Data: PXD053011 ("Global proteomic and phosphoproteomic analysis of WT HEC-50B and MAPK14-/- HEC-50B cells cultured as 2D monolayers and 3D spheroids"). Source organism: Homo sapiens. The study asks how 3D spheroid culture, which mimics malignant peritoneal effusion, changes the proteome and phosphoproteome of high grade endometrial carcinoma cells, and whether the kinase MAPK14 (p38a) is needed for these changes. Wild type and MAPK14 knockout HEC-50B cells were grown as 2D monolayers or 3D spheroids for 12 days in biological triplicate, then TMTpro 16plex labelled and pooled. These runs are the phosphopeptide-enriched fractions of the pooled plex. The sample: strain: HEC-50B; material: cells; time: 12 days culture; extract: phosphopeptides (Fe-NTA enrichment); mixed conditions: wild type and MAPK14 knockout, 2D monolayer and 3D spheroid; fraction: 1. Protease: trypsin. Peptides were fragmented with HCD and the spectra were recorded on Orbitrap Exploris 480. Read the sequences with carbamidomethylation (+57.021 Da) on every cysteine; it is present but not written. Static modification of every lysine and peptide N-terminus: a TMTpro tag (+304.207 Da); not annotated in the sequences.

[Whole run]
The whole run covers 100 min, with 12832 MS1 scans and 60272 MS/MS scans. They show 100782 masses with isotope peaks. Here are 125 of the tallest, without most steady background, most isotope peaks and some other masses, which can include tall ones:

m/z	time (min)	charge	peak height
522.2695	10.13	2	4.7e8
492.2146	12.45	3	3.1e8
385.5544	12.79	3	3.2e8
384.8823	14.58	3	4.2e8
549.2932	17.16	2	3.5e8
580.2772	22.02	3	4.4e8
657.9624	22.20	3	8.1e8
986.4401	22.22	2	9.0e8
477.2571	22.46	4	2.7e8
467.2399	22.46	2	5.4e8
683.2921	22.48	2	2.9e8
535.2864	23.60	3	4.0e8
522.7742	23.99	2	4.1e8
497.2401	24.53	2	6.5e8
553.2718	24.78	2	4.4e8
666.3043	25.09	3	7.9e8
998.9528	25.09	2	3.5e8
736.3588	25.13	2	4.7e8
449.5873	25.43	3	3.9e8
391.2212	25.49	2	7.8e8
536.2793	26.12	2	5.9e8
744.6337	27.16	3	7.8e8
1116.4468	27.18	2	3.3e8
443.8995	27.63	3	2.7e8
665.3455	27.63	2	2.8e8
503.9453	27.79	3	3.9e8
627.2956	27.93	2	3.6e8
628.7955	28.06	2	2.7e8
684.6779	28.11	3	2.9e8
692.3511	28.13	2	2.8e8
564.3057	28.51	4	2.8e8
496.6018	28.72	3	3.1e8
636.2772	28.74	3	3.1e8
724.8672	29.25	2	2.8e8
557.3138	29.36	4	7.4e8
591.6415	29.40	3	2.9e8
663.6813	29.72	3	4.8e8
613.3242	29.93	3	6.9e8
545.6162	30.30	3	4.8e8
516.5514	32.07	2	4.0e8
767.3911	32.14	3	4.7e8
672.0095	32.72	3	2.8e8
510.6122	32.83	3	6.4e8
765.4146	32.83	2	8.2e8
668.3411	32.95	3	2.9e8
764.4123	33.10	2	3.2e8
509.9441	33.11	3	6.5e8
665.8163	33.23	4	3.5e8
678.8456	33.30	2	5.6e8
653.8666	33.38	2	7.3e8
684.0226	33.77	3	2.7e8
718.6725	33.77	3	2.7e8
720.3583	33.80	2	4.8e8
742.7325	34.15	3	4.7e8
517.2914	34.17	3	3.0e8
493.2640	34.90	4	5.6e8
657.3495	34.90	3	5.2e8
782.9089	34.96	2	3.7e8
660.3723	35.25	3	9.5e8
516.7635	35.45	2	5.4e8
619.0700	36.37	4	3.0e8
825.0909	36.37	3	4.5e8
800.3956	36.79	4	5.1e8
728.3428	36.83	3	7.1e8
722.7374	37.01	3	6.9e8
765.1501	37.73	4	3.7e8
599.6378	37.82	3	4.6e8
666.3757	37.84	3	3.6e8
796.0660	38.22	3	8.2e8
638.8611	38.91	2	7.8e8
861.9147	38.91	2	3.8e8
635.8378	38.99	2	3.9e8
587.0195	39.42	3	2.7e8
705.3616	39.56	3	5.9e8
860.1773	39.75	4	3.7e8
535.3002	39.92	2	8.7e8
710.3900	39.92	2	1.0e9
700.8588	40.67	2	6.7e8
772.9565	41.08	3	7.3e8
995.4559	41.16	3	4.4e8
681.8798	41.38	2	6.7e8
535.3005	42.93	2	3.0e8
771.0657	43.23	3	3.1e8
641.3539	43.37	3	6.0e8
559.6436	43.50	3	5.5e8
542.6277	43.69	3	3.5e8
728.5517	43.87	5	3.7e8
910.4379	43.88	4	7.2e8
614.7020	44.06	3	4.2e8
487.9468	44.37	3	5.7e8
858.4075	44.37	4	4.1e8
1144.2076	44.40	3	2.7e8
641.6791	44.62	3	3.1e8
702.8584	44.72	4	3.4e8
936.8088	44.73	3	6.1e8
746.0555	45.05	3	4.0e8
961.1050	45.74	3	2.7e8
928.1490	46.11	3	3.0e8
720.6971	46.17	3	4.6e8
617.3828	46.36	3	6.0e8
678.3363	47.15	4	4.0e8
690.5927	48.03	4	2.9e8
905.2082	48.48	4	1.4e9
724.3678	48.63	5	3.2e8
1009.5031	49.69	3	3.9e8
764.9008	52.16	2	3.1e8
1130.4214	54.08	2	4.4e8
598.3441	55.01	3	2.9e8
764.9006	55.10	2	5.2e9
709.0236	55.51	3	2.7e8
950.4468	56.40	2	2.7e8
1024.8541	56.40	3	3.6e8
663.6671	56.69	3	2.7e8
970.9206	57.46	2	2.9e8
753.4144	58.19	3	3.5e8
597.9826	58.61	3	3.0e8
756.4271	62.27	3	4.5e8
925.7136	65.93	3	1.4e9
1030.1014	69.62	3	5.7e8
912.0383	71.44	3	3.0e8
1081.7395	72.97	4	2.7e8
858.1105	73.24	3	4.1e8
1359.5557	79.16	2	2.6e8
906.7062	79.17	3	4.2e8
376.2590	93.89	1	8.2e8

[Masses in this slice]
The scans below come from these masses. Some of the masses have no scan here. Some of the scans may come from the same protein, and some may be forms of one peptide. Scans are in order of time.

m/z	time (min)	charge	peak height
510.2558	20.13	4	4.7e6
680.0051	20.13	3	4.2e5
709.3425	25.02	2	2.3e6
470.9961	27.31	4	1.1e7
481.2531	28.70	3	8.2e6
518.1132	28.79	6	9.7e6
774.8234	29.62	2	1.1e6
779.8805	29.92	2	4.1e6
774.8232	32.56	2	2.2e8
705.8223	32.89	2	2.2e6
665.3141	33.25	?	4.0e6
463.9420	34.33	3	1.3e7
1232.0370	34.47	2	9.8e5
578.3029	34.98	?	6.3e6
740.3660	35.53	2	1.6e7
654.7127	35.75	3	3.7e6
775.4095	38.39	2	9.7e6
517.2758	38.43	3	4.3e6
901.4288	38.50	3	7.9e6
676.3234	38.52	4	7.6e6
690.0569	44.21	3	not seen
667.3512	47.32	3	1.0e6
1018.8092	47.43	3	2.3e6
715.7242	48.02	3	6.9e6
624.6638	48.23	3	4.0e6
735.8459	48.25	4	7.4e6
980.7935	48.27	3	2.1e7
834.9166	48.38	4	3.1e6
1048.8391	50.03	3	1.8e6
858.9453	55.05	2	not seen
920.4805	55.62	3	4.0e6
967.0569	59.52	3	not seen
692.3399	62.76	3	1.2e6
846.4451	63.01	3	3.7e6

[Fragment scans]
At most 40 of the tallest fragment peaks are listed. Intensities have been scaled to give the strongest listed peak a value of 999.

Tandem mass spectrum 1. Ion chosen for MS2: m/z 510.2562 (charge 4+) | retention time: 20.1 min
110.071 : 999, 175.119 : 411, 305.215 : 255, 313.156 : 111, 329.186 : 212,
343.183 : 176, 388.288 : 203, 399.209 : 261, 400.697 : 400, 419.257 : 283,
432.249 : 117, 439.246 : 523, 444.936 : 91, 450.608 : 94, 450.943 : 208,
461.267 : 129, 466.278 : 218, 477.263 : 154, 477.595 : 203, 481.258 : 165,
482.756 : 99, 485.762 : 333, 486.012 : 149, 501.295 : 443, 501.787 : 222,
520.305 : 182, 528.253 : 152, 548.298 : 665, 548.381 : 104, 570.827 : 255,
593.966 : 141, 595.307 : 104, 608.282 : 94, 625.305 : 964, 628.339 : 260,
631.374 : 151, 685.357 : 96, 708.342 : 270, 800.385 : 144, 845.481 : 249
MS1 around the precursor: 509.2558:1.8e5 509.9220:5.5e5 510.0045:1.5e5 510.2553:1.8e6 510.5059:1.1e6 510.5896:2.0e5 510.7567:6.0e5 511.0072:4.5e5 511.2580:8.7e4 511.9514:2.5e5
Candidates, best first:
1. NEHDKT[Phospho]PEHSR, high, 99%
From: Paired amphipathic helix protein Sin3b (SIN3B, O75182)
What each peak is: imm H 110.071, y1 175.119, intact tag 305.215, y5²⁺ 313.156, b3²⁺ 343.183, y3 399.209, b4²⁺ 400.697, b1 419.257, parent-H3PO4⁴⁺ 485.762, parent-H3PO4⁴⁺ 13C 486.012, a2 520.305, y4 528.253, b2 548.298, y7-H3PO4²⁺ 570.827, y5-NH3 608.282, y5 625.305, y8-H3PO4²⁺ 628.339, b3 685.357, y6-H3PO4 708.342, b4 800.385

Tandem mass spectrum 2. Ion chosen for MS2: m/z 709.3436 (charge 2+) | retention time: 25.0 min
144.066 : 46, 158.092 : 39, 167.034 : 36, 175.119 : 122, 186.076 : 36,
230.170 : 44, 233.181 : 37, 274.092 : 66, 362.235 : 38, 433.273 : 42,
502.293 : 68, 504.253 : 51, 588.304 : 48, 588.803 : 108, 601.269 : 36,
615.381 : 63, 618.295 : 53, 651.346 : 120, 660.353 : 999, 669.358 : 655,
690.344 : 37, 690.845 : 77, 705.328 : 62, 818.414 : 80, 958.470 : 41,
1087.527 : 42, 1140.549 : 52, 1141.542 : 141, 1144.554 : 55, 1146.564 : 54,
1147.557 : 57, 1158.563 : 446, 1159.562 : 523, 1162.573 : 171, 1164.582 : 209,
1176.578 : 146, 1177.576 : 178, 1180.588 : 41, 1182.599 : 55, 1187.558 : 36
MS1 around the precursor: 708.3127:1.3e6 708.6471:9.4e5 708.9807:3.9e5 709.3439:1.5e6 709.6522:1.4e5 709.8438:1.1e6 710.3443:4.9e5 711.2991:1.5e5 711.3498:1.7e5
Candidates, best first:
1. GAS[Phospho]LSNGQGSR, high, 99%
From: Cytoplasmic protein NCK2 (NCK2, O43639)
What each peak is: y1-NH3 158.092, y1 175.119, b1 362.235, b2 433.273, b3-H3PO4 502.293, y5 504.253, y6-NH3 601.269, b4-H3PO4 615.381, y6 618.295, parent-H3PO4²⁺ 660.353, y7 705.328, y8 818.414, y10-H3PO4 958.470

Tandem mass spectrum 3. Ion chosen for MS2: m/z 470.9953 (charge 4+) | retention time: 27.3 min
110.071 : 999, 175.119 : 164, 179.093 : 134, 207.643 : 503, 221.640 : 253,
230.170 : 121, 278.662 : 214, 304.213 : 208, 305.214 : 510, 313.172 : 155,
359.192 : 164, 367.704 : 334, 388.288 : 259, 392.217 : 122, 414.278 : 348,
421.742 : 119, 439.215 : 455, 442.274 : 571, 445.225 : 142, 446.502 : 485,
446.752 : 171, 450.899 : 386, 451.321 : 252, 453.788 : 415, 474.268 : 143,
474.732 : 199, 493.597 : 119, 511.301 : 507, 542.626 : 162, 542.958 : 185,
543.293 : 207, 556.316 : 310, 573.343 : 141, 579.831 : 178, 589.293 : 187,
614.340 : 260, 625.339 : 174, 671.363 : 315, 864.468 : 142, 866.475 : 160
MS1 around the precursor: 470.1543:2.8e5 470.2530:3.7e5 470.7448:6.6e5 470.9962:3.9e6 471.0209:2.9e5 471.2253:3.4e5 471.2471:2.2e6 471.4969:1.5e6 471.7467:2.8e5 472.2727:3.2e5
Candidates, best first:
1. HNS[Phospho]HDALDRK, high, 99%
From: Sciellin (SCEL, O95171)
What each peak is: imm H 110.071, b1²⁺ 221.640, b2²⁺ 278.662, y2²⁺ 304.213, intact tag 305.214, b3-H3PO4²⁺ 313.172, a1 414.278, b5-H3PO4²⁺ 439.215, b1 442.274, parent-H3PO4⁴⁺ 446.502, parent-H3PO4⁴⁺ 13C 446.752, y1 451.321, y5²⁺ 453.788, b6-H3PO4²⁺ 474.732, y6²⁺ 511.301, b2 556.316, y7²⁺ 579.831, y8-H3PO4²⁺ 614.340, b3-H3PO4 625.339, y9-H3PO4²⁺ 671.363

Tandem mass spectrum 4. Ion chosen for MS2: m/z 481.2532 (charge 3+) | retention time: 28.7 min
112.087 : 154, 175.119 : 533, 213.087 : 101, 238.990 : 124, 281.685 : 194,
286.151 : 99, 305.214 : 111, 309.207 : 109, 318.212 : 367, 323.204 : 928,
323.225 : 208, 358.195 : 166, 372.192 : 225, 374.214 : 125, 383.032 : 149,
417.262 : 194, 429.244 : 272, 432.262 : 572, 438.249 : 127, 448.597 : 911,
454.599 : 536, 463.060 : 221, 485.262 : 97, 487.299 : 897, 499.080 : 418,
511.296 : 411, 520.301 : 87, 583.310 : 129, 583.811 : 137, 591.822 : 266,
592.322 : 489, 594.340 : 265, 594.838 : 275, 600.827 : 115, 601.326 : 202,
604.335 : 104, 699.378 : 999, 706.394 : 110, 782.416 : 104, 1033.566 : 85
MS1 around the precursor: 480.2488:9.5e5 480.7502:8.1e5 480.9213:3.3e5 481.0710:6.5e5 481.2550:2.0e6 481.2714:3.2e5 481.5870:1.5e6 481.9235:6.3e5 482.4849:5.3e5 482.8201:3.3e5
Candidates, best first:
1. TRT[Phospho]PDIAQR, high, 99%
From: STE20/SPS1-related proline-alanine-rich protein kinase (STK39, Q9UEW8)
What each peak is: imm R-NH3 112.087, y1 175.119, int(PD) 213.087, b2²⁺ 281.685, y2-NH3 286.151, intact tag 305.214, b3-H3PO4²⁺ 323.204, b3²⁺ 372.192, y3 374.214, b5-H3PO4²⁺ 429.244, parent-H3PO4³⁺ 448.597, y4 487.299, y6 699.378, y7-H3PO4 782.416

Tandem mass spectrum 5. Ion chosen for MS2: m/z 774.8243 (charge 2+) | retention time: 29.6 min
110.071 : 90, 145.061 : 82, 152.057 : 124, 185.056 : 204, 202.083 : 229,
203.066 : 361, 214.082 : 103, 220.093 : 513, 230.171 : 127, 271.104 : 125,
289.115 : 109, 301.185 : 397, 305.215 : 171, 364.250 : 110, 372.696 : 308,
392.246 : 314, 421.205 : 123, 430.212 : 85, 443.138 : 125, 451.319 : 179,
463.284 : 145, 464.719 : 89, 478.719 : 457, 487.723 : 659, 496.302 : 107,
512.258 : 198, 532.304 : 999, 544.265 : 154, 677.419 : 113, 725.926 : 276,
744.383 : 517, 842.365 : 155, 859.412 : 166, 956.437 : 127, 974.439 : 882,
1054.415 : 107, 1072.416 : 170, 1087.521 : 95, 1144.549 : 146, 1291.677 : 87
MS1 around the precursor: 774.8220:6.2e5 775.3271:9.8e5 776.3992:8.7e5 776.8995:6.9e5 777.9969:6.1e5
Candidates, best first:
1. SAS[Phospho]PDDDLGSSN, high, 99%
From: Small acidic protein (SMAP, O00193)
What each peak is: int(GS) 145.061, y2-H2O 202.083, y2-NH3 203.066, y2 220.093, y3-H2O 289.115, intact tag 305.215, a1 364.250, b1 392.246, int(PDDD) 443.138, b2 463.284, b3-H3PO4 532.304, b5-H3PO4 744.383, b5 842.365, b6-H3PO4 859.412, b7-H3PO4 974.439, b7-H2O 1054.415, b7 1072.416, b8-H3PO4 1087.521, b9-H3PO4 1144.549

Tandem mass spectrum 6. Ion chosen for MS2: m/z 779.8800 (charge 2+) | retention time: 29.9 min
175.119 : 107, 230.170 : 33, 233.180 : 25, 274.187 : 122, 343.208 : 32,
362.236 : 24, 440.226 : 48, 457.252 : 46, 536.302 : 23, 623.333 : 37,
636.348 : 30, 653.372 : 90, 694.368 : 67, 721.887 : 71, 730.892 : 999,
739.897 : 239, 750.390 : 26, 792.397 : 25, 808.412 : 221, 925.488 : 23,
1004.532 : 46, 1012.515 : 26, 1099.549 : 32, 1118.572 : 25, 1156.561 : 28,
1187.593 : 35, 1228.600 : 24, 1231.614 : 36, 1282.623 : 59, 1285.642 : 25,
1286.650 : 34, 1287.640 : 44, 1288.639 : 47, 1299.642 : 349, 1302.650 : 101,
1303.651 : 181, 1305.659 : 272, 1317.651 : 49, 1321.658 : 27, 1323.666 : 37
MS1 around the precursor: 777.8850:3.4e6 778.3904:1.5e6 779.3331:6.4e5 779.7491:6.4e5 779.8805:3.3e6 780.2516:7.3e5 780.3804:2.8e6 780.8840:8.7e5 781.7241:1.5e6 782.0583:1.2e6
Candidates, best first:
1. GSSSANPVNS[Phospho]VR, high, 99%
From: Kinesin-like protein KIF2C (KIF2C, Q99661)
What each peak is: y1 175.119, y2 274.187, y3-H3PO4 343.208, b1 362.236, y4-H3PO4 457.252, b3 536.302, b4 623.333, y6-H3PO4 653.372, b5 694.368, parent-H3PO4²⁺ 730.892, b6 808.412, y9-H3PO4 925.488, b8 1004.532, y10-H3PO4 1012.515, y11-H3PO4 1099.549, b9 1118.572, b10-H3PO4 1187.593

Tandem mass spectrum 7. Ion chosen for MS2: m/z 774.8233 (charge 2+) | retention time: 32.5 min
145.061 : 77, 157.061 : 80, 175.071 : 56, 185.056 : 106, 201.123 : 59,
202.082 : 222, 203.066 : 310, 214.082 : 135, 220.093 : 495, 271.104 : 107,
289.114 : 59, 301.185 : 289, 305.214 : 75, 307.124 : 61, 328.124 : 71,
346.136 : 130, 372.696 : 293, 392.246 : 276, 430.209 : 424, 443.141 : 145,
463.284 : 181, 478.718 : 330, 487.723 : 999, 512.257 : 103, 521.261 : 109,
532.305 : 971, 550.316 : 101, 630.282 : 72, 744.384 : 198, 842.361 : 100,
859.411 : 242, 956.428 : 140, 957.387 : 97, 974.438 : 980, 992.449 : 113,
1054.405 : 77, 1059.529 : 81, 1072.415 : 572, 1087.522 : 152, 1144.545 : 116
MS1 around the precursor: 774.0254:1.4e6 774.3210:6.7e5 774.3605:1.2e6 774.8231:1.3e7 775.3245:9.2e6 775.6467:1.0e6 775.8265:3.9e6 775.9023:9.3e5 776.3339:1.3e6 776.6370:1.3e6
Same precursor as scan 5, but 3 min later. The peaks in common include that scan's b1, b2, b5, b7 and y2.
Candidates, best first:
1. SAS[Phospho]PDDDLGSSN, high, 99%
From: Small acidic protein (SMAP, O00193)
What each peak is: int(GS) 145.061, int(SS-H2O) 157.061, int(SS) 175.071, y2-H2O 202.082, y2-NH3 203.066, y2 220.093, y3-H2O 289.114, intact tag 305.214, y3 307.124, y4-H2O 346.136, b1 392.246, int(PDDD) 443.141, b2 463.284, b3-H3PO4 532.305, b3 630.282, b5-H3PO4 744.384, b5 842.361, b6-H3PO4 859.411, b6 957.387, b7-H3PO4 974.438, b7-H2O 1054.405, b7 1072.415, b8-H3PO4 1087.522, b9-H3PO4 1144.545

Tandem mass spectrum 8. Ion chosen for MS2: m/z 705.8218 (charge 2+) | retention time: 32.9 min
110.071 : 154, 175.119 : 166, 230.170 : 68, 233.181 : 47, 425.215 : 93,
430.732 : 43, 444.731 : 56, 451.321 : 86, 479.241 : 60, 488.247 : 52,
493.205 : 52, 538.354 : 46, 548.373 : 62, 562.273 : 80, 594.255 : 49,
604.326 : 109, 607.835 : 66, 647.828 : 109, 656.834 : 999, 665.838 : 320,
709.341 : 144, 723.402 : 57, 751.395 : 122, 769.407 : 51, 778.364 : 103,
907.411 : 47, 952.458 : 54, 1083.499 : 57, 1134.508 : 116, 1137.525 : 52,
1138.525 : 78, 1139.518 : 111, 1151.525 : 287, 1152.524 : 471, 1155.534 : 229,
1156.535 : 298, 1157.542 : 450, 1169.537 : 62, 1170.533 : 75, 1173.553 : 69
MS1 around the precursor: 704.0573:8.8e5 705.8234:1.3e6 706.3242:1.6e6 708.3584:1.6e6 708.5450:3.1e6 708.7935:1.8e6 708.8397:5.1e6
Candidates, best first:
1. TES[Phospho]FHSYR, fairly high, 90%
2. T[Phospho]ESFHSYR, very low, 5%
From: BTB/POZ domain-containing protein KCTD3 (KCTD3, Q9Y597)
What each peak is (top candidate): imm H 110.071, y1 175.119, y3 425.215, b5-H3PO4²⁺ 444.731, b6-H3PO4²⁺ 488.247, y4 562.273, b3-H3PO4 604.326, parent-H3PO4²⁺ 656.834, y5 709.341, b4-H3PO4 751.395, y6-H3PO4 778.364, y7-H3PO4 907.411

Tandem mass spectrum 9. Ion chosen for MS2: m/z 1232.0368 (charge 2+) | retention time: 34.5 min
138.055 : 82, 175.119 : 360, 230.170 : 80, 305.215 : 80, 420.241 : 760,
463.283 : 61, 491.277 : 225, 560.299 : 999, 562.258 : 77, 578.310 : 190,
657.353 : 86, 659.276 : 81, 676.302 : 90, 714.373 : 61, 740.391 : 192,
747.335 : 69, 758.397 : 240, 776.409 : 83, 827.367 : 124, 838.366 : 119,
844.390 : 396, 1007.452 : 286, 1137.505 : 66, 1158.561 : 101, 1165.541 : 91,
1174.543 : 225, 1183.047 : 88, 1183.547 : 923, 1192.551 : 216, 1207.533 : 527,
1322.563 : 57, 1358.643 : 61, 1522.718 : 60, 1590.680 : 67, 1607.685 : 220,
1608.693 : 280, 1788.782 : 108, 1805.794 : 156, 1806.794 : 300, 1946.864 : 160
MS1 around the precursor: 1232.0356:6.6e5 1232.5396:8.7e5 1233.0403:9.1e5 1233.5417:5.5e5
Candidates, best first:
1. DAS[Phospho]PTPSTDAEYPANGSGADR, fairly high, 95%
From: Cytoplasmic protein NCK2 (NCK2, O43639)
What each peak is: y1 175.119, intact tag 305.215, b1 420.241, a2 463.283, b2 491.277, b3-H3PO4 560.299, y6 562.258, b4-H3PO4 657.353, y7-NH3 659.276, y7 676.302, y8 747.335, b5-H3PO4 758.397, y9-NH3 827.367, b5-H2O 838.366, y9 844.390, y10 1007.452, b9-H3PO4 1158.561, parent-H3PO4²⁺ 1183.047, y12 1207.533, y13 1322.563, b11-H3PO4 1358.643, y16-NH3 1590.680, y16 1607.685, y16 13C 1608.693, y18 1805.794, y18 13C 1806.794

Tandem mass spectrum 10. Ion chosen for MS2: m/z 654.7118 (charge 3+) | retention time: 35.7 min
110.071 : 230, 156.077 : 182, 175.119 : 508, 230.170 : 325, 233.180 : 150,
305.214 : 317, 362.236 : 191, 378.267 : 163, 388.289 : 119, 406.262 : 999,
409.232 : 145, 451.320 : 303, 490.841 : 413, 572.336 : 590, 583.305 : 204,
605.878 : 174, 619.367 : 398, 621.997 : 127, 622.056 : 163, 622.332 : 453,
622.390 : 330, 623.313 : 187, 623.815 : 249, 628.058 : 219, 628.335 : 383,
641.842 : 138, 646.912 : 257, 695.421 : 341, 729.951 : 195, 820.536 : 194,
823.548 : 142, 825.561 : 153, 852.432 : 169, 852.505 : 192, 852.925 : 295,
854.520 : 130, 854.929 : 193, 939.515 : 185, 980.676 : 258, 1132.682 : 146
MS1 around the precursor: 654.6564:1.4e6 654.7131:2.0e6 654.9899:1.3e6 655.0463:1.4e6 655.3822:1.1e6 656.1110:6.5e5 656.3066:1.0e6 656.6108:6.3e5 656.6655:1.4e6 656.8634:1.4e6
Candidates, best first:
1. TPS[Phospho]PSQPKK, low, 55%
From: Sister chromatid cohesion protein PDS5 homolog B (PDS5B, Q9NTI5), if the peptide is right
What each peak is: intact tag 305.214, a1 378.267, b1 406.262, y1 451.320, y3²⁺ 490.841, b3-H3PO4 572.336, parent-H3PO4³⁺ 622.056, parent-H3PO4³⁺ 13C 622.390, y6²⁺ 646.912, y8-H3PO4²⁺ 729.951, y3 980.676

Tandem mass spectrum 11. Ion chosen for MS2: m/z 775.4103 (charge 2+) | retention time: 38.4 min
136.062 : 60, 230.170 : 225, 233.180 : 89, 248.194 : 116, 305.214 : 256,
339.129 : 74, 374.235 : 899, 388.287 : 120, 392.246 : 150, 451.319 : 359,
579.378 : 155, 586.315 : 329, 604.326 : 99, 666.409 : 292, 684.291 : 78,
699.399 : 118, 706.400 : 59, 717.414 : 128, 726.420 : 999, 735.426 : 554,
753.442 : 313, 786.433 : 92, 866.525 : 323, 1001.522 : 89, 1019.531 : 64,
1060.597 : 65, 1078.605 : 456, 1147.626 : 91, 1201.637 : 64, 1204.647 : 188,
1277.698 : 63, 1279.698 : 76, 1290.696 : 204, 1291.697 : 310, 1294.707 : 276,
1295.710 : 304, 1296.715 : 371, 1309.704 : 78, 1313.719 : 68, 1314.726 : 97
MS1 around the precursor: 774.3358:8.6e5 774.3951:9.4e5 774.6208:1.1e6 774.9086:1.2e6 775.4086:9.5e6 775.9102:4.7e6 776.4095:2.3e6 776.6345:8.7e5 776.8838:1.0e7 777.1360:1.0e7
Candidates, best first:
1. S[Phospho]PDLSSQK, high, 99%
From: 1-phosphatidylinositol 3-phosphate 5-kinase (PIKFYVE, Q9Y2I7)
What each peak is: intact tag 305.214, y1 451.319, y2 579.378, b3-H3PO4 586.315, y3 666.409, b3 684.291, b4-H3PO4 699.399, parent-H3PO4²⁺ 726.420, y4-H2O 735.426, y4 753.442, b5-H3PO4 786.433, y5 866.525, b7-H3PO4 1001.522, y7-H2O 1060.597, y7 1078.605

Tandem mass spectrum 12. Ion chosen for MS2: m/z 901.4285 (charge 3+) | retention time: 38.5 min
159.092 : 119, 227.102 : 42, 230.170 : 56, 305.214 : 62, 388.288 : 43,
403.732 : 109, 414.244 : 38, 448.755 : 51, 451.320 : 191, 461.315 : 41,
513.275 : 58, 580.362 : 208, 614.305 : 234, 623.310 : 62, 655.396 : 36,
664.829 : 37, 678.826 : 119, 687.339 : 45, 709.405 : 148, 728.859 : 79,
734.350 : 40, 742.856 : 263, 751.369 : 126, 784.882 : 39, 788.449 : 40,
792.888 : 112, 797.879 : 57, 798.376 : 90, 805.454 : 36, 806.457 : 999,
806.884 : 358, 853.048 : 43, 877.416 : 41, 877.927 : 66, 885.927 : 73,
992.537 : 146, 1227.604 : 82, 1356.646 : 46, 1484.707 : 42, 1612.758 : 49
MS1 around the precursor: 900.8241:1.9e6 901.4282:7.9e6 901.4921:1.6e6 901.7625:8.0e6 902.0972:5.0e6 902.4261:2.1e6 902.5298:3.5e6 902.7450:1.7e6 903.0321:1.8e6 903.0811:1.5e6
Candidates, best first:
1. RGHTAS[Phospho]ESDEQQWPEEK, fairly high, 95%
From: Sister chromatid cohesion protein PDS5 homolog B (PDS5B, Q9NTI5)
What each peak is: imm W 159.092, int(PE) 227.102, intact tag 305.214, y4²⁺ 403.732, b5²⁺ 414.244, b6-H3PO4²⁺ 448.755, y1 451.320, b1 461.315, b7-H3PO4²⁺ 513.275, y2 580.362, b9-H3PO4²⁺ 614.305, b3 655.396, b10-H3PO4²⁺ 678.826, y3 709.405, b11-H3PO4²⁺ 742.856, y4-H2O 788.449, y4 806.457, b12-H3PO4²⁺ 806.884, y5 992.537, b9-H3PO4 1227.604, b10-H3PO4 1356.646, b11-H3PO4 1484.707, b12-H3PO4 1612.758

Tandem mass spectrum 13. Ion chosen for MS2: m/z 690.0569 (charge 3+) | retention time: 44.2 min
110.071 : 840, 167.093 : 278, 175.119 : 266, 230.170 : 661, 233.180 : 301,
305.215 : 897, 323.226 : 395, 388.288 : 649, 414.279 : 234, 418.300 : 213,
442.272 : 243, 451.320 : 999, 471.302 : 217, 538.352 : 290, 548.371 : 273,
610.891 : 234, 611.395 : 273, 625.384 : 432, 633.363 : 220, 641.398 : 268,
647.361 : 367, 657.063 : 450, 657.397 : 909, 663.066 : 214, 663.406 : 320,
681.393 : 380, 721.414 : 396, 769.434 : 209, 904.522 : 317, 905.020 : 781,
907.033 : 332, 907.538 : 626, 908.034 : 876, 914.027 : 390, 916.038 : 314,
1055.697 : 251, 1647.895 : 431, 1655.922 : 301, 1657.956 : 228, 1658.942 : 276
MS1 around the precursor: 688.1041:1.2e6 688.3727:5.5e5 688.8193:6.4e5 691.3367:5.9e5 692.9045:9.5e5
Candidates, best first: unidentified

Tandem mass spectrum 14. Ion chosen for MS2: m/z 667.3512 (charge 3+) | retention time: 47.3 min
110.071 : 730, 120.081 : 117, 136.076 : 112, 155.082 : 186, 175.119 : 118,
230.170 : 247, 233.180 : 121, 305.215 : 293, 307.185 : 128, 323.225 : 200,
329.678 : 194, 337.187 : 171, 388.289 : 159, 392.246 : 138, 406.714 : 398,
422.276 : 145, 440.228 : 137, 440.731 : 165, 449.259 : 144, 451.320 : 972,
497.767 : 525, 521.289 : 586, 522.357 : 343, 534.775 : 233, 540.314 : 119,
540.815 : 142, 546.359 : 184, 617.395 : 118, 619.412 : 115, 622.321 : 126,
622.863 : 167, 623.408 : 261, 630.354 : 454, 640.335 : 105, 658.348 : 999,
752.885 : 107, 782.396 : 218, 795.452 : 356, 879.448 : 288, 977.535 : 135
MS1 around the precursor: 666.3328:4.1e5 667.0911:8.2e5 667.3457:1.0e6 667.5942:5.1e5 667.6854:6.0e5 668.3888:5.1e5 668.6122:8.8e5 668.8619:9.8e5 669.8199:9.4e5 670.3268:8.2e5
Candidates, best first:
1. SEHPGLS[Phospho]IGDTAK, high, 99%
From: High mobility group protein B2 (HMGB2, P26583)
What each peak is: imm H 110.071, int(PG) 155.082, intact tag 305.215, b3²⁺ 329.678, b1 392.246, b5²⁺ 406.714, y1 451.320, b7-H3PO4²⁺ 497.767, b2 521.289, y2 522.357, y10-H3PO4²⁺ 622.863, y3 623.408, a3 630.354, b3-H2O 640.335, b3 658.348, y5 795.452

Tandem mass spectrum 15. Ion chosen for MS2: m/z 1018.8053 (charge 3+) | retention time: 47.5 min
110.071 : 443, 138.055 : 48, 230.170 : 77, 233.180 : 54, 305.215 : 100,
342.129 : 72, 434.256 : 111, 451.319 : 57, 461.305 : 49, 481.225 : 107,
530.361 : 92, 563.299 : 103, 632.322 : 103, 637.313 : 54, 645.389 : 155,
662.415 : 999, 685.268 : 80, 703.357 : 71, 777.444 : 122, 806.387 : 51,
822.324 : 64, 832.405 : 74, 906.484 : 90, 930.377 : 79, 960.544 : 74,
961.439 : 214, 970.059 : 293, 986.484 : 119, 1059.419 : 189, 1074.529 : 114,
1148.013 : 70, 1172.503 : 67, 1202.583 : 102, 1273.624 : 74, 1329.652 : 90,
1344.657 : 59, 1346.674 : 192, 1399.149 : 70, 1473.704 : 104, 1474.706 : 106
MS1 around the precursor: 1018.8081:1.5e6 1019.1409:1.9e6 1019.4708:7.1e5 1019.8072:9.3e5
Candidates, best first:
1. EES[Phospho]AEELQAAEHPDEVEDPKN, high, 99%
From: Small acidic protein (SMAP, O00193)
What each peak is: imm H 110.071, intact tag 305.215, int(PDE) 342.129, b1 434.256, int(PK) 530.361, b2 563.299, b3-H3PO4 632.322, y3-NH3 645.389, y3 662.415, int(PDEVED) 685.268, b4-H3PO4 703.357, y4 777.444, b5-H3PO4 832.405, y5 906.484, b5 930.377, b6-H3PO4 961.439, b6 1059.419, b7-H3PO4 1074.529, b18-H3PO4²⁺ 1148.013, b7 1172.503, b8-H3PO4 1202.583, b9-H3PO4 1273.624, y9-NH3 1329.652, b10-H3PO4 1344.657, y9 1346.674, b11-H3PO4 1473.704, b11-H3PO4 13C 1474.706

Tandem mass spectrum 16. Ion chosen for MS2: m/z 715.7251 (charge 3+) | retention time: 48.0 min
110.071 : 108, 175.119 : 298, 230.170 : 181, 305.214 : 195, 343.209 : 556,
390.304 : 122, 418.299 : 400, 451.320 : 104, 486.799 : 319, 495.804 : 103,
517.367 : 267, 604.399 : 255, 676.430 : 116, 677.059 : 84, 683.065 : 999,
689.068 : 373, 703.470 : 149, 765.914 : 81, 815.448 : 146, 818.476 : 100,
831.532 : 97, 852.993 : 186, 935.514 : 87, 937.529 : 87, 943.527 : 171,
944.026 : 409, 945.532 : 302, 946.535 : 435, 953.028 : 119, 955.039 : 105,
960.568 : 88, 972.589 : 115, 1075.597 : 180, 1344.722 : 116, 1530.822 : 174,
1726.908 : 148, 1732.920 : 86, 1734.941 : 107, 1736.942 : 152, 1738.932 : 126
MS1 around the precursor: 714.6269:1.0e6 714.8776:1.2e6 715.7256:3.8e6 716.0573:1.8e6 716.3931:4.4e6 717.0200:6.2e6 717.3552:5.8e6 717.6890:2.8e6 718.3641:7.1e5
Candidates, best first:
1. LVSVQEDAGKS[Phospho]PAR, high, 99%
From: 1-phosphatidylinositol 3-phosphate 5-kinase (PIKFYVE, Q9Y2I7)
What each peak is: y1 175.119, intact tag 305.214, y3 343.209, a1 390.304, b1 418.299, y7-H3PO4²⁺ 486.799, b2 517.367, b3 604.399, parent-H3PO4³⁺ 683.065, b4 703.470, y12-H3PO4²⁺ 765.914, y13-H3PO4²⁺ 815.448, b10²⁺ 818.476, b5 831.532, b11-H3PO4²⁺ 852.993, b6 960.568, y7-H3PO4 972.589, b7 1075.597, y10-H3PO4 1344.722, y12-H3PO4 1530.822

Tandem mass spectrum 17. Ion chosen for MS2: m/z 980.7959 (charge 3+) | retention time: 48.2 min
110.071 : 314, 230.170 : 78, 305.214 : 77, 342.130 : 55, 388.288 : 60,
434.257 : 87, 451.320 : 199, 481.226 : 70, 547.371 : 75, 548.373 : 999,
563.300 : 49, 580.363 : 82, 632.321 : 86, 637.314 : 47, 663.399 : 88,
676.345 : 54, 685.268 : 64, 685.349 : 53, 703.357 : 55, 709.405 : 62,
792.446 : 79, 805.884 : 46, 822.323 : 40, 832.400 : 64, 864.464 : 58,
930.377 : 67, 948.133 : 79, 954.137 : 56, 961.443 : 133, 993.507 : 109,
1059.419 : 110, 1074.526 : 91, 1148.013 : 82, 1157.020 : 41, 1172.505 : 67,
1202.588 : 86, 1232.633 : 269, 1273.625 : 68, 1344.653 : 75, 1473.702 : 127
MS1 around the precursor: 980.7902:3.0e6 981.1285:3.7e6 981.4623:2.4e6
Compared with scan 15, this peptide measures about 114.03 Da lighter. The peaks in common include scan 15's b1, b2, b5, b6 and b7. Moved by the same mass: that scan's y4 to 663.399 (y3 here), y5 to 792.446 (y4 here), y9 to 1232.633 (y8 here).
Candidates, best first:
1. EES[Phospho]AEELQAAEHPDEVEDPK, high, 99%
From: Small acidic protein (SMAP, O00193)
What each peak is: imm H 110.071, intact tag 305.214, int(PDE) 342.130, b1 434.257, y1 451.320, y2 548.373, b2 563.300, b3-H3PO4 632.321, y3 663.399, y9-H2O²⁺ 676.345, int(PDEVED) 685.268, y9²⁺ 685.349, b4-H3PO4 703.357, y4 792.446, b12-H3PO4²⁺ 805.884, b5-H3PO4 832.400, b5 930.377, parent-H3PO4³⁺ 948.133, b6-H3PO4 961.443, b6 1059.419, b7-H3PO4 1074.526, b18-H3PO4²⁺ 1148.013, b7 1172.505, b8-H3PO4 1202.588, y8 1232.633, b9-H3PO4 1273.625, b10-H3PO4 1344.653, b11-H3PO4 1473.702

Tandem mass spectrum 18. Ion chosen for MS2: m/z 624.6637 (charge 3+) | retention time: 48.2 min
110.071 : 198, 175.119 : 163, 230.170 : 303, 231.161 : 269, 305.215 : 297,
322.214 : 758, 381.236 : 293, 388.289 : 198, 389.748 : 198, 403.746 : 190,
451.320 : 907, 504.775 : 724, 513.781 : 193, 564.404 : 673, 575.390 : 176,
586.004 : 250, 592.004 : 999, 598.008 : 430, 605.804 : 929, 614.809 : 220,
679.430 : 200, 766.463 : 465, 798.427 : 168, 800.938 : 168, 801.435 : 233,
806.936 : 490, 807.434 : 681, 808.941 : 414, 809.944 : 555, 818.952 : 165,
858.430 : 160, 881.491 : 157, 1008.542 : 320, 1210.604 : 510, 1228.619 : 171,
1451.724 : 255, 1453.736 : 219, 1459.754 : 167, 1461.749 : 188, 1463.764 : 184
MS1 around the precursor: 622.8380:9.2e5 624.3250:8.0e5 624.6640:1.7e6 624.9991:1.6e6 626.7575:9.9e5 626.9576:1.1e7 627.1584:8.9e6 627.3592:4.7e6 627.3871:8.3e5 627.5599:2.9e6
Candidates, best first:
1. RLS[Phospho]YSDSDLK, high, 99%
From: Protein tyrosine phosphatase domain-containing protein 1 (PTPDC1, A2A3K4)
What each peak is: b1²⁺ 231.161, intact tag 305.215, b3-H3PO4²⁺ 322.214, b4-H3PO4²⁺ 403.746, y1 451.320, b6-H3PO4²⁺ 504.775, y2 564.404, parent-H3PO4³⁺ 592.004, b8-H3PO4²⁺ 605.804, y3 679.430, y4 766.463, y5 881.491, b6-H3PO4 1008.542, b8-H3PO4 1210.604

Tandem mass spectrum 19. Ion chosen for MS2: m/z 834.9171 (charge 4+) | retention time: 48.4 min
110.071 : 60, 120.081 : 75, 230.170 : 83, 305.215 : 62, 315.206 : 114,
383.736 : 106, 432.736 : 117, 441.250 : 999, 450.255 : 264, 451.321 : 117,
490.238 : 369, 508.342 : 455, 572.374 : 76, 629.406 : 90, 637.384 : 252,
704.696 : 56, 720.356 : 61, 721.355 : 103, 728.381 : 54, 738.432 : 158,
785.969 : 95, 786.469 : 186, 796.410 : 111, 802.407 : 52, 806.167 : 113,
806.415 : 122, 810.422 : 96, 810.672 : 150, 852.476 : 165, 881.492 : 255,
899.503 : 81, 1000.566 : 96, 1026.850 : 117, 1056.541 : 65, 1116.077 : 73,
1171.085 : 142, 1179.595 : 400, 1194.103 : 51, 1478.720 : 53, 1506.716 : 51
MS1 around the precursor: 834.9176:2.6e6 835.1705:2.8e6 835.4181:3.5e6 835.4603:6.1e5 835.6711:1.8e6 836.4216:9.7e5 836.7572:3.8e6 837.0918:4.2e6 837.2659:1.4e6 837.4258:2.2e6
Candidates, best first:
1. RVS[Phospho]HDPFAQQRPYENFQNTEGK, fairly high, 90%
From: Receptor-interacting serine/threonine-protein kinase 1 (RIPK1, Q13546)
What each peak is: imm H 110.071, imm F 120.081, intact tag 305.215, b3-H3PO4²⁺ 315.206, b4-H3PO4²⁺ 383.736, b5-H3PO4²⁺ 441.250, y1 451.321, b5²⁺ 490.238, y2 508.342, b3-H3PO4 629.406, y3 637.384, int(PFAQQR) 728.381, y4 738.432, parent-H3PO4⁴⁺ 810.422, parent-H3PO4⁴⁺ 13C 810.672, y5 852.476, b5-H3PO4 881.492, b15-H3PO4²⁺ 1056.541, y17-NH3²⁺ 1171.085, y17²⁺ 1179.595, b17-H3PO4²⁺ 1194.103

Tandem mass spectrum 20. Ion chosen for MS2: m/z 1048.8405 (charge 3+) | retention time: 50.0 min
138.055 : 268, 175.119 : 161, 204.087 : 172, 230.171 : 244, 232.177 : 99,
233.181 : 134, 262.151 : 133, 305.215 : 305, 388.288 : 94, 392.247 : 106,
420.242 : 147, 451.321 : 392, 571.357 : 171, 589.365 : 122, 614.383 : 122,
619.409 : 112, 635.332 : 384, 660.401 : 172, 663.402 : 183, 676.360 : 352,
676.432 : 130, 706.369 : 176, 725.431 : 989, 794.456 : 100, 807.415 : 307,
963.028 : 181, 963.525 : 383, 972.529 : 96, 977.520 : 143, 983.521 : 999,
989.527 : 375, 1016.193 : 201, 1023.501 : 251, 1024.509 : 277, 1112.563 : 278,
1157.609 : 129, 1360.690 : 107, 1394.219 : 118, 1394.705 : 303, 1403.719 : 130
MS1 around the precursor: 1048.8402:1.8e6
Candidates, best first:
1. DDLLY[Phospho]VNKS[Phospho]PNYCVEDK, very low, 20%
2. DDLLY[Phospho]VNKSPNY[Phospho]CVEDK, very low, 10%
From: Protein Wnt-16 (WNT16, Q9UBV4), if the peptide is right
What each peak is (top candidate): intact tag 305.215, a1 392.247, b1 420.242, y1 451.321, y4 794.456, y11-H3PO4²⁺ 972.529, parent-H3PO4³⁺ 1016.193

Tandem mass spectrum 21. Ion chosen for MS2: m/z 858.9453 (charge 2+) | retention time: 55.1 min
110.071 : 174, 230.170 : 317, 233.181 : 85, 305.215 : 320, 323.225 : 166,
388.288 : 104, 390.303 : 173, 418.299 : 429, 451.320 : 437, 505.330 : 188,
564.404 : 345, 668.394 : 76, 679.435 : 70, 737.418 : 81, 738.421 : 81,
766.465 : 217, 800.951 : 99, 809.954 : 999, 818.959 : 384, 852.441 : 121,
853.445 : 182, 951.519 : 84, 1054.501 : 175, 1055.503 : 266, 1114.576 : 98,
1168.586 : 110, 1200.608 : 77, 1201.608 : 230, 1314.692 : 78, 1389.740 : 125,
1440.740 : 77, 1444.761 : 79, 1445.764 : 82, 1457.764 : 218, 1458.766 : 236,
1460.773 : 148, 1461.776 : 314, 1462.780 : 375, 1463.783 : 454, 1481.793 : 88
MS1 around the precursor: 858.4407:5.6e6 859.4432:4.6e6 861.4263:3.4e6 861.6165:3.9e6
Candidates, best first:
1. LSYS[Phospho]DSDLK at M+1, high, 99%
From: Protein tyrosine phosphatase domain-containing protein 1 (PTPDC1, A2A3K4)
What each peak is: intact tag 305.215, a1 390.303, b1 418.299, y1 451.320, b2 505.330, y2 564.404, b3 668.394, y3 679.435, b4-H3PO4 737.418, b4-H3PO4 13C 738.421, y4 766.465, b5-H3PO4 852.441, b5-H3PO4 13C 853.445, b7-H3PO4 1054.501, b7-H3PO4 13C 1055.503, y8-H3PO4 1200.608, y8-H3PO4 13C 1201.608

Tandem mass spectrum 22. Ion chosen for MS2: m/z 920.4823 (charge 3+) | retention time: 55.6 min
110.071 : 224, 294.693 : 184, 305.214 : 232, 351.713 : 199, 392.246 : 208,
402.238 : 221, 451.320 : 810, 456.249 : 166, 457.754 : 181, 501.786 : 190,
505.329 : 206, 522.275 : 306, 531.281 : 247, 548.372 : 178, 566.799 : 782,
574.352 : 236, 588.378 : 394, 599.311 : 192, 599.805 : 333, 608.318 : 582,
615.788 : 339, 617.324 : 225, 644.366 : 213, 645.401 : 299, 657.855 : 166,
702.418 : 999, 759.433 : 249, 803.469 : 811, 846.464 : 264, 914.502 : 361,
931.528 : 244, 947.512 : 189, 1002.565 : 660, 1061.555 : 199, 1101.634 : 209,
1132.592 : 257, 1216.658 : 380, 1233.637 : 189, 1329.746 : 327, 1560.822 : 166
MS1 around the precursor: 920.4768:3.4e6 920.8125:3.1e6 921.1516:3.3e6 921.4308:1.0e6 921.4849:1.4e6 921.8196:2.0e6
Candidates, best first:
1. SLS[Phospho]QGSTNATVLDVAQTGGHK, fairly high, 95%
From: Rap guanine nucleotide exchange factor 2 (RAPGEF2, Q9Y4G8)
What each peak is: imm H 110.071, y2²⁺ 294.693, intact tag 305.214, y4²⁺ 351.713, b1 392.246, y5²⁺ 402.238, y1 451.320, y6-NH3²⁺ 457.754, y7²⁺ 501.786, b2 505.329, b3-H3PO4 574.352, y2 588.378, y3 645.401, y4 702.418, b5-H3PO4 759.433, y5 803.469, b6-H3PO4 846.464, y6-NH3 914.502, y6 931.528, b7-H3PO4 947.512, y7 1002.565, b8-H3PO4 1061.555, y8 1101.634, b9-H3PO4 1132.592, y9 1216.658, b10-H3PO4 1233.637, y10 1329.746, b13-H3PO4 1560.822

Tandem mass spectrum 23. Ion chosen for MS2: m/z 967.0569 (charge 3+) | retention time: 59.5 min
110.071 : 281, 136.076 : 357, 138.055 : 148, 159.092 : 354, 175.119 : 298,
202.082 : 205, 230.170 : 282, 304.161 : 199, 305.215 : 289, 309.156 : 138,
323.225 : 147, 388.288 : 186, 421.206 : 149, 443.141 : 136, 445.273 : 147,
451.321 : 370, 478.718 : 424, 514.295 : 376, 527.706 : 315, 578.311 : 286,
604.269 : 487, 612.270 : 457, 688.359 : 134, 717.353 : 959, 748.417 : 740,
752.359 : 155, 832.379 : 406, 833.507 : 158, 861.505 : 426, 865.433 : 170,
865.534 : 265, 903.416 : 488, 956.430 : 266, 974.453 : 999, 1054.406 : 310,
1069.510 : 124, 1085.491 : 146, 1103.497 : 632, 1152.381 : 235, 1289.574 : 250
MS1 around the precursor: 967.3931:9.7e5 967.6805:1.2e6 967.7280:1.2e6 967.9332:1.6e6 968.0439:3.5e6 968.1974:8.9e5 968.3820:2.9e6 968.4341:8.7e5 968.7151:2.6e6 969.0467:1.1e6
Candidates, best first:
1. S[Phospho]AS[Phospho]PDDDLGSSNWEAADLGNEER, high, 99%
From: Small acidic protein (SMAP, O00193)
What each peak is: imm W 159.092, y1 175.119, int(SN) 202.082, y2 304.161, intact tag 305.215, int(PDDD) 443.141, b2-H3PO4 445.273, y5 604.269, b3-H3PO4 612.270, y6 717.353, y7 832.379, y8 903.416, y9 974.453, b7-H3PO4 1054.406, y10-H2O 1085.491, y10 1103.497, b7 1152.381, y11 1289.574

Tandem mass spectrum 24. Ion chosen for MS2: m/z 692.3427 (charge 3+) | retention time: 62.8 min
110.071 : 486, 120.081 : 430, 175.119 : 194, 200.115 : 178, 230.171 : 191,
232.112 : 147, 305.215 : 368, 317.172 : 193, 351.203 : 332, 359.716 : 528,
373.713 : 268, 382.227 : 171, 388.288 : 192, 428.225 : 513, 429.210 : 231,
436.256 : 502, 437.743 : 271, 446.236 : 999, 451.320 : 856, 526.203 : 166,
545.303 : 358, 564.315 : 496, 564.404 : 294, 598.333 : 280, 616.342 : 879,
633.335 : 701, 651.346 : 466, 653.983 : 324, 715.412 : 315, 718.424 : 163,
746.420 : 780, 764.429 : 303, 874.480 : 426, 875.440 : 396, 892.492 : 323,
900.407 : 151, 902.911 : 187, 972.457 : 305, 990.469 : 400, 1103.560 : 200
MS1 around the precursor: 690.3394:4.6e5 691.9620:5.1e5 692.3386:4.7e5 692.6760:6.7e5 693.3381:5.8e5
Candidates, best first:
1. MQS[Phospho]LQLDCVAVPSSR, fairly high, 90%
From: Receptor-interacting serine/threonine-protein kinase 1 (RIPK1, Q13546)
What each peak is: y1 175.119, intact tag 305.215, y4-H2O 428.225, y4-NH3 429.210, b1 436.256, y4 446.236, y5 545.303, b2 564.315, y6-H2O 598.333, y6 616.342, b3-H3PO4 633.335, y7 715.412, b4-H3PO4 746.420, b5-H3PO4 874.480, y8 875.440, b5 972.457, y9 990.469, y10 1103.560

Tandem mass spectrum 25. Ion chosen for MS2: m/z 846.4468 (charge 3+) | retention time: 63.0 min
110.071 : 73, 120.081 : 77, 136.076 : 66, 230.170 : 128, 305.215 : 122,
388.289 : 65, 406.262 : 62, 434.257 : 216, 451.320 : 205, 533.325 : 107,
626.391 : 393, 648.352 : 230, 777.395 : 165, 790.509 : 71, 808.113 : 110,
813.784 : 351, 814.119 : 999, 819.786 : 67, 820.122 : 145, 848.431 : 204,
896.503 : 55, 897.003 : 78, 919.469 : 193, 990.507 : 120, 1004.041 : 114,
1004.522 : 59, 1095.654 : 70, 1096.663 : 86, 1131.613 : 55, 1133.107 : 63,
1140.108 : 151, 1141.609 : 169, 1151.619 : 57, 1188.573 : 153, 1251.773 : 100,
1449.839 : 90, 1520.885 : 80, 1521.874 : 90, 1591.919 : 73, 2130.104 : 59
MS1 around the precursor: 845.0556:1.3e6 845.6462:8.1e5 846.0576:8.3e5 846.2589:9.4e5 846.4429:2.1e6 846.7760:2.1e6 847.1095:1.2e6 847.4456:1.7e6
Candidates, best first:
1. EVDEAAAES[Phospho]PSFLSLRK, high, 99%
From: Cytoplasmic protein NCK2 (NCK2, O43639)
What each peak is: imm F 120.081, intact tag 305.215, a1 406.262, b1 434.257, y1 451.320, b2 533.325, y8²⁺ 626.391, b3 648.352, b4 777.395, y4-NH3 790.509, parent-H3PO4³⁺ 813.784, parent-H3PO4³⁺ 13C 814.119, b5 848.431, y14-H3PO4²⁺ 896.503, y14-H3PO4²⁺ 13C 897.003, b6 919.469, b7 990.507, b9-H3PO4 1188.573, y8 1251.773, y10-H3PO4 1449.839, y11-H3PO4 1520.885, y12-H3PO4 1591.919

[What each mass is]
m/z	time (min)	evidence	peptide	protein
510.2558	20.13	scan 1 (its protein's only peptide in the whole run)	NEHDKT[Phospho]PEHSR	SIN3B (rests on one peptide)
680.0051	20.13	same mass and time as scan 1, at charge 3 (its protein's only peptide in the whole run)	NEHDKT[Phospho]PEHSR	SIN3B (rests on one peptide)
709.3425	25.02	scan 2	GAS[Phospho]LSNGQGSR	NCK2
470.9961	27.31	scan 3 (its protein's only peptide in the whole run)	HNS[Phospho]HDALDRK	SCEL (rests on one peptide)
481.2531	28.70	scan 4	TRT[Phospho]PDIAQR	STK39
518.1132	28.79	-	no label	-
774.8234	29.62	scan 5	SAS[Phospho]PDDDLGSSN	SMAP
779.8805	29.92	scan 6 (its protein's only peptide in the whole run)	GSSSANPVNS[Phospho]VR	KIF2C (rests on one peptide)
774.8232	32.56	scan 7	SAS[Phospho]PDDDLGSSN	SMAP
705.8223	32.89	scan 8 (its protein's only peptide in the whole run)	TES[Phospho]FHSYR (site uncertain)	KCTD3 (rests on one peptide)
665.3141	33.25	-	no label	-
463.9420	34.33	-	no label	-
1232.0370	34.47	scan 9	DAS[Phospho]PTPSTDAEYPANGSGADR	NCK2
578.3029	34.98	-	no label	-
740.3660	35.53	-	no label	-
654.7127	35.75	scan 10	TPS[Phospho]PSQPKK (uncertain)	PDS5B, if the peptide is right
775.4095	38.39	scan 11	S[Phospho]PDLSSQK	PIKFYVE
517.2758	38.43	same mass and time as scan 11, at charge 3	S[Phospho]PDLSSQK	PIKFYVE
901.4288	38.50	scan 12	RGHTAS[Phospho]ESDEQQWPEEK	PDS5B
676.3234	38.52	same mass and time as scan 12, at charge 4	RGHTAS[Phospho]ESDEQQWPEEK	PDS5B
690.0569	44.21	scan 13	no label	-
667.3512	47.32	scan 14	SEHPGLS[Phospho]IGDTAK	HMGB2
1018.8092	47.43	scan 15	EES[Phospho]AEELQAAEHPDEVEDPKN	SMAP
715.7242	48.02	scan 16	LVSVQEDAGKS[Phospho]PAR	PIKFYVE
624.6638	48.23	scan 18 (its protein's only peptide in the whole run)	RLS[Phospho]YSDSDLK	PTPDC1 (rests on one peptide)
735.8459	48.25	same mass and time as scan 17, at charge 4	EES[Phospho]AEELQAAEHPDEVEDPK	SMAP
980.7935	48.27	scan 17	EES[Phospho]AEELQAAEHPDEVEDPK	SMAP
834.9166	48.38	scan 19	RVS[Phospho]HDPFAQQRPYENFQNTEGK	RIPK1
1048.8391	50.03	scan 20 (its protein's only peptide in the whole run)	DDLLY[Phospho]VNKS[Phospho]PNYCVEDK (only a guess)	WNT16, if the peptide is right (rests on one peptide)
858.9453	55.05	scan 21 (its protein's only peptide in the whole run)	LSYS[Phospho]DSDLK at M+1	PTPDC1 (rests on one peptide)
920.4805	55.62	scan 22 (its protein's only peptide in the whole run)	SLS[Phospho]QGSTNATVLDVAQTGGHK	RAPGEF2 (rests on one peptide)
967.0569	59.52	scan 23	S[Phospho]AS[Phospho]PDDDLGSSNWEAADLGNEER	SMAP
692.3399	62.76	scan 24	MQS[Phospho]LQLDCVAVPSSR	RIPK1
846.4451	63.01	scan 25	EVDEAAAES[Phospho]PSFLSLRK	NCK2

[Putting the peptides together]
- Scans 2, 9 and 25: 3 peptides of Cytoplasmic protein NCK2 (NCK2, O43639). These scans cover residues 88-108 and 168-195 of its 380 residues.
- Scans 5, 7, 15, 17 and 23: 4 peptides of Small acidic protein (SMAP, O00193). These scans cover residues 15-37 and 145-165 of its 183 residues.
- Scans 11 and 16: 2 peptides of 1-phosphatidylinositol 3-phosphate 5-kinase (PIKFYVE, Q9Y2I7). These scans cover residues 289-302 and 1754-1761 of its 2098 residues.
- Scans 18 and 21: 2 peptides of Protein tyrosine phosphatase domain-containing protein 1 (PTPDC1, A2A3K4). These scans cover residues 390-399 of its 754 residues.
- Scans 19 and 24: 2 peptides of Receptor-interacting serine/threonine-protein kinase 1 (RIPK1, Q13546). These scans cover residues 318-332 and 414-435 of its 671 residues.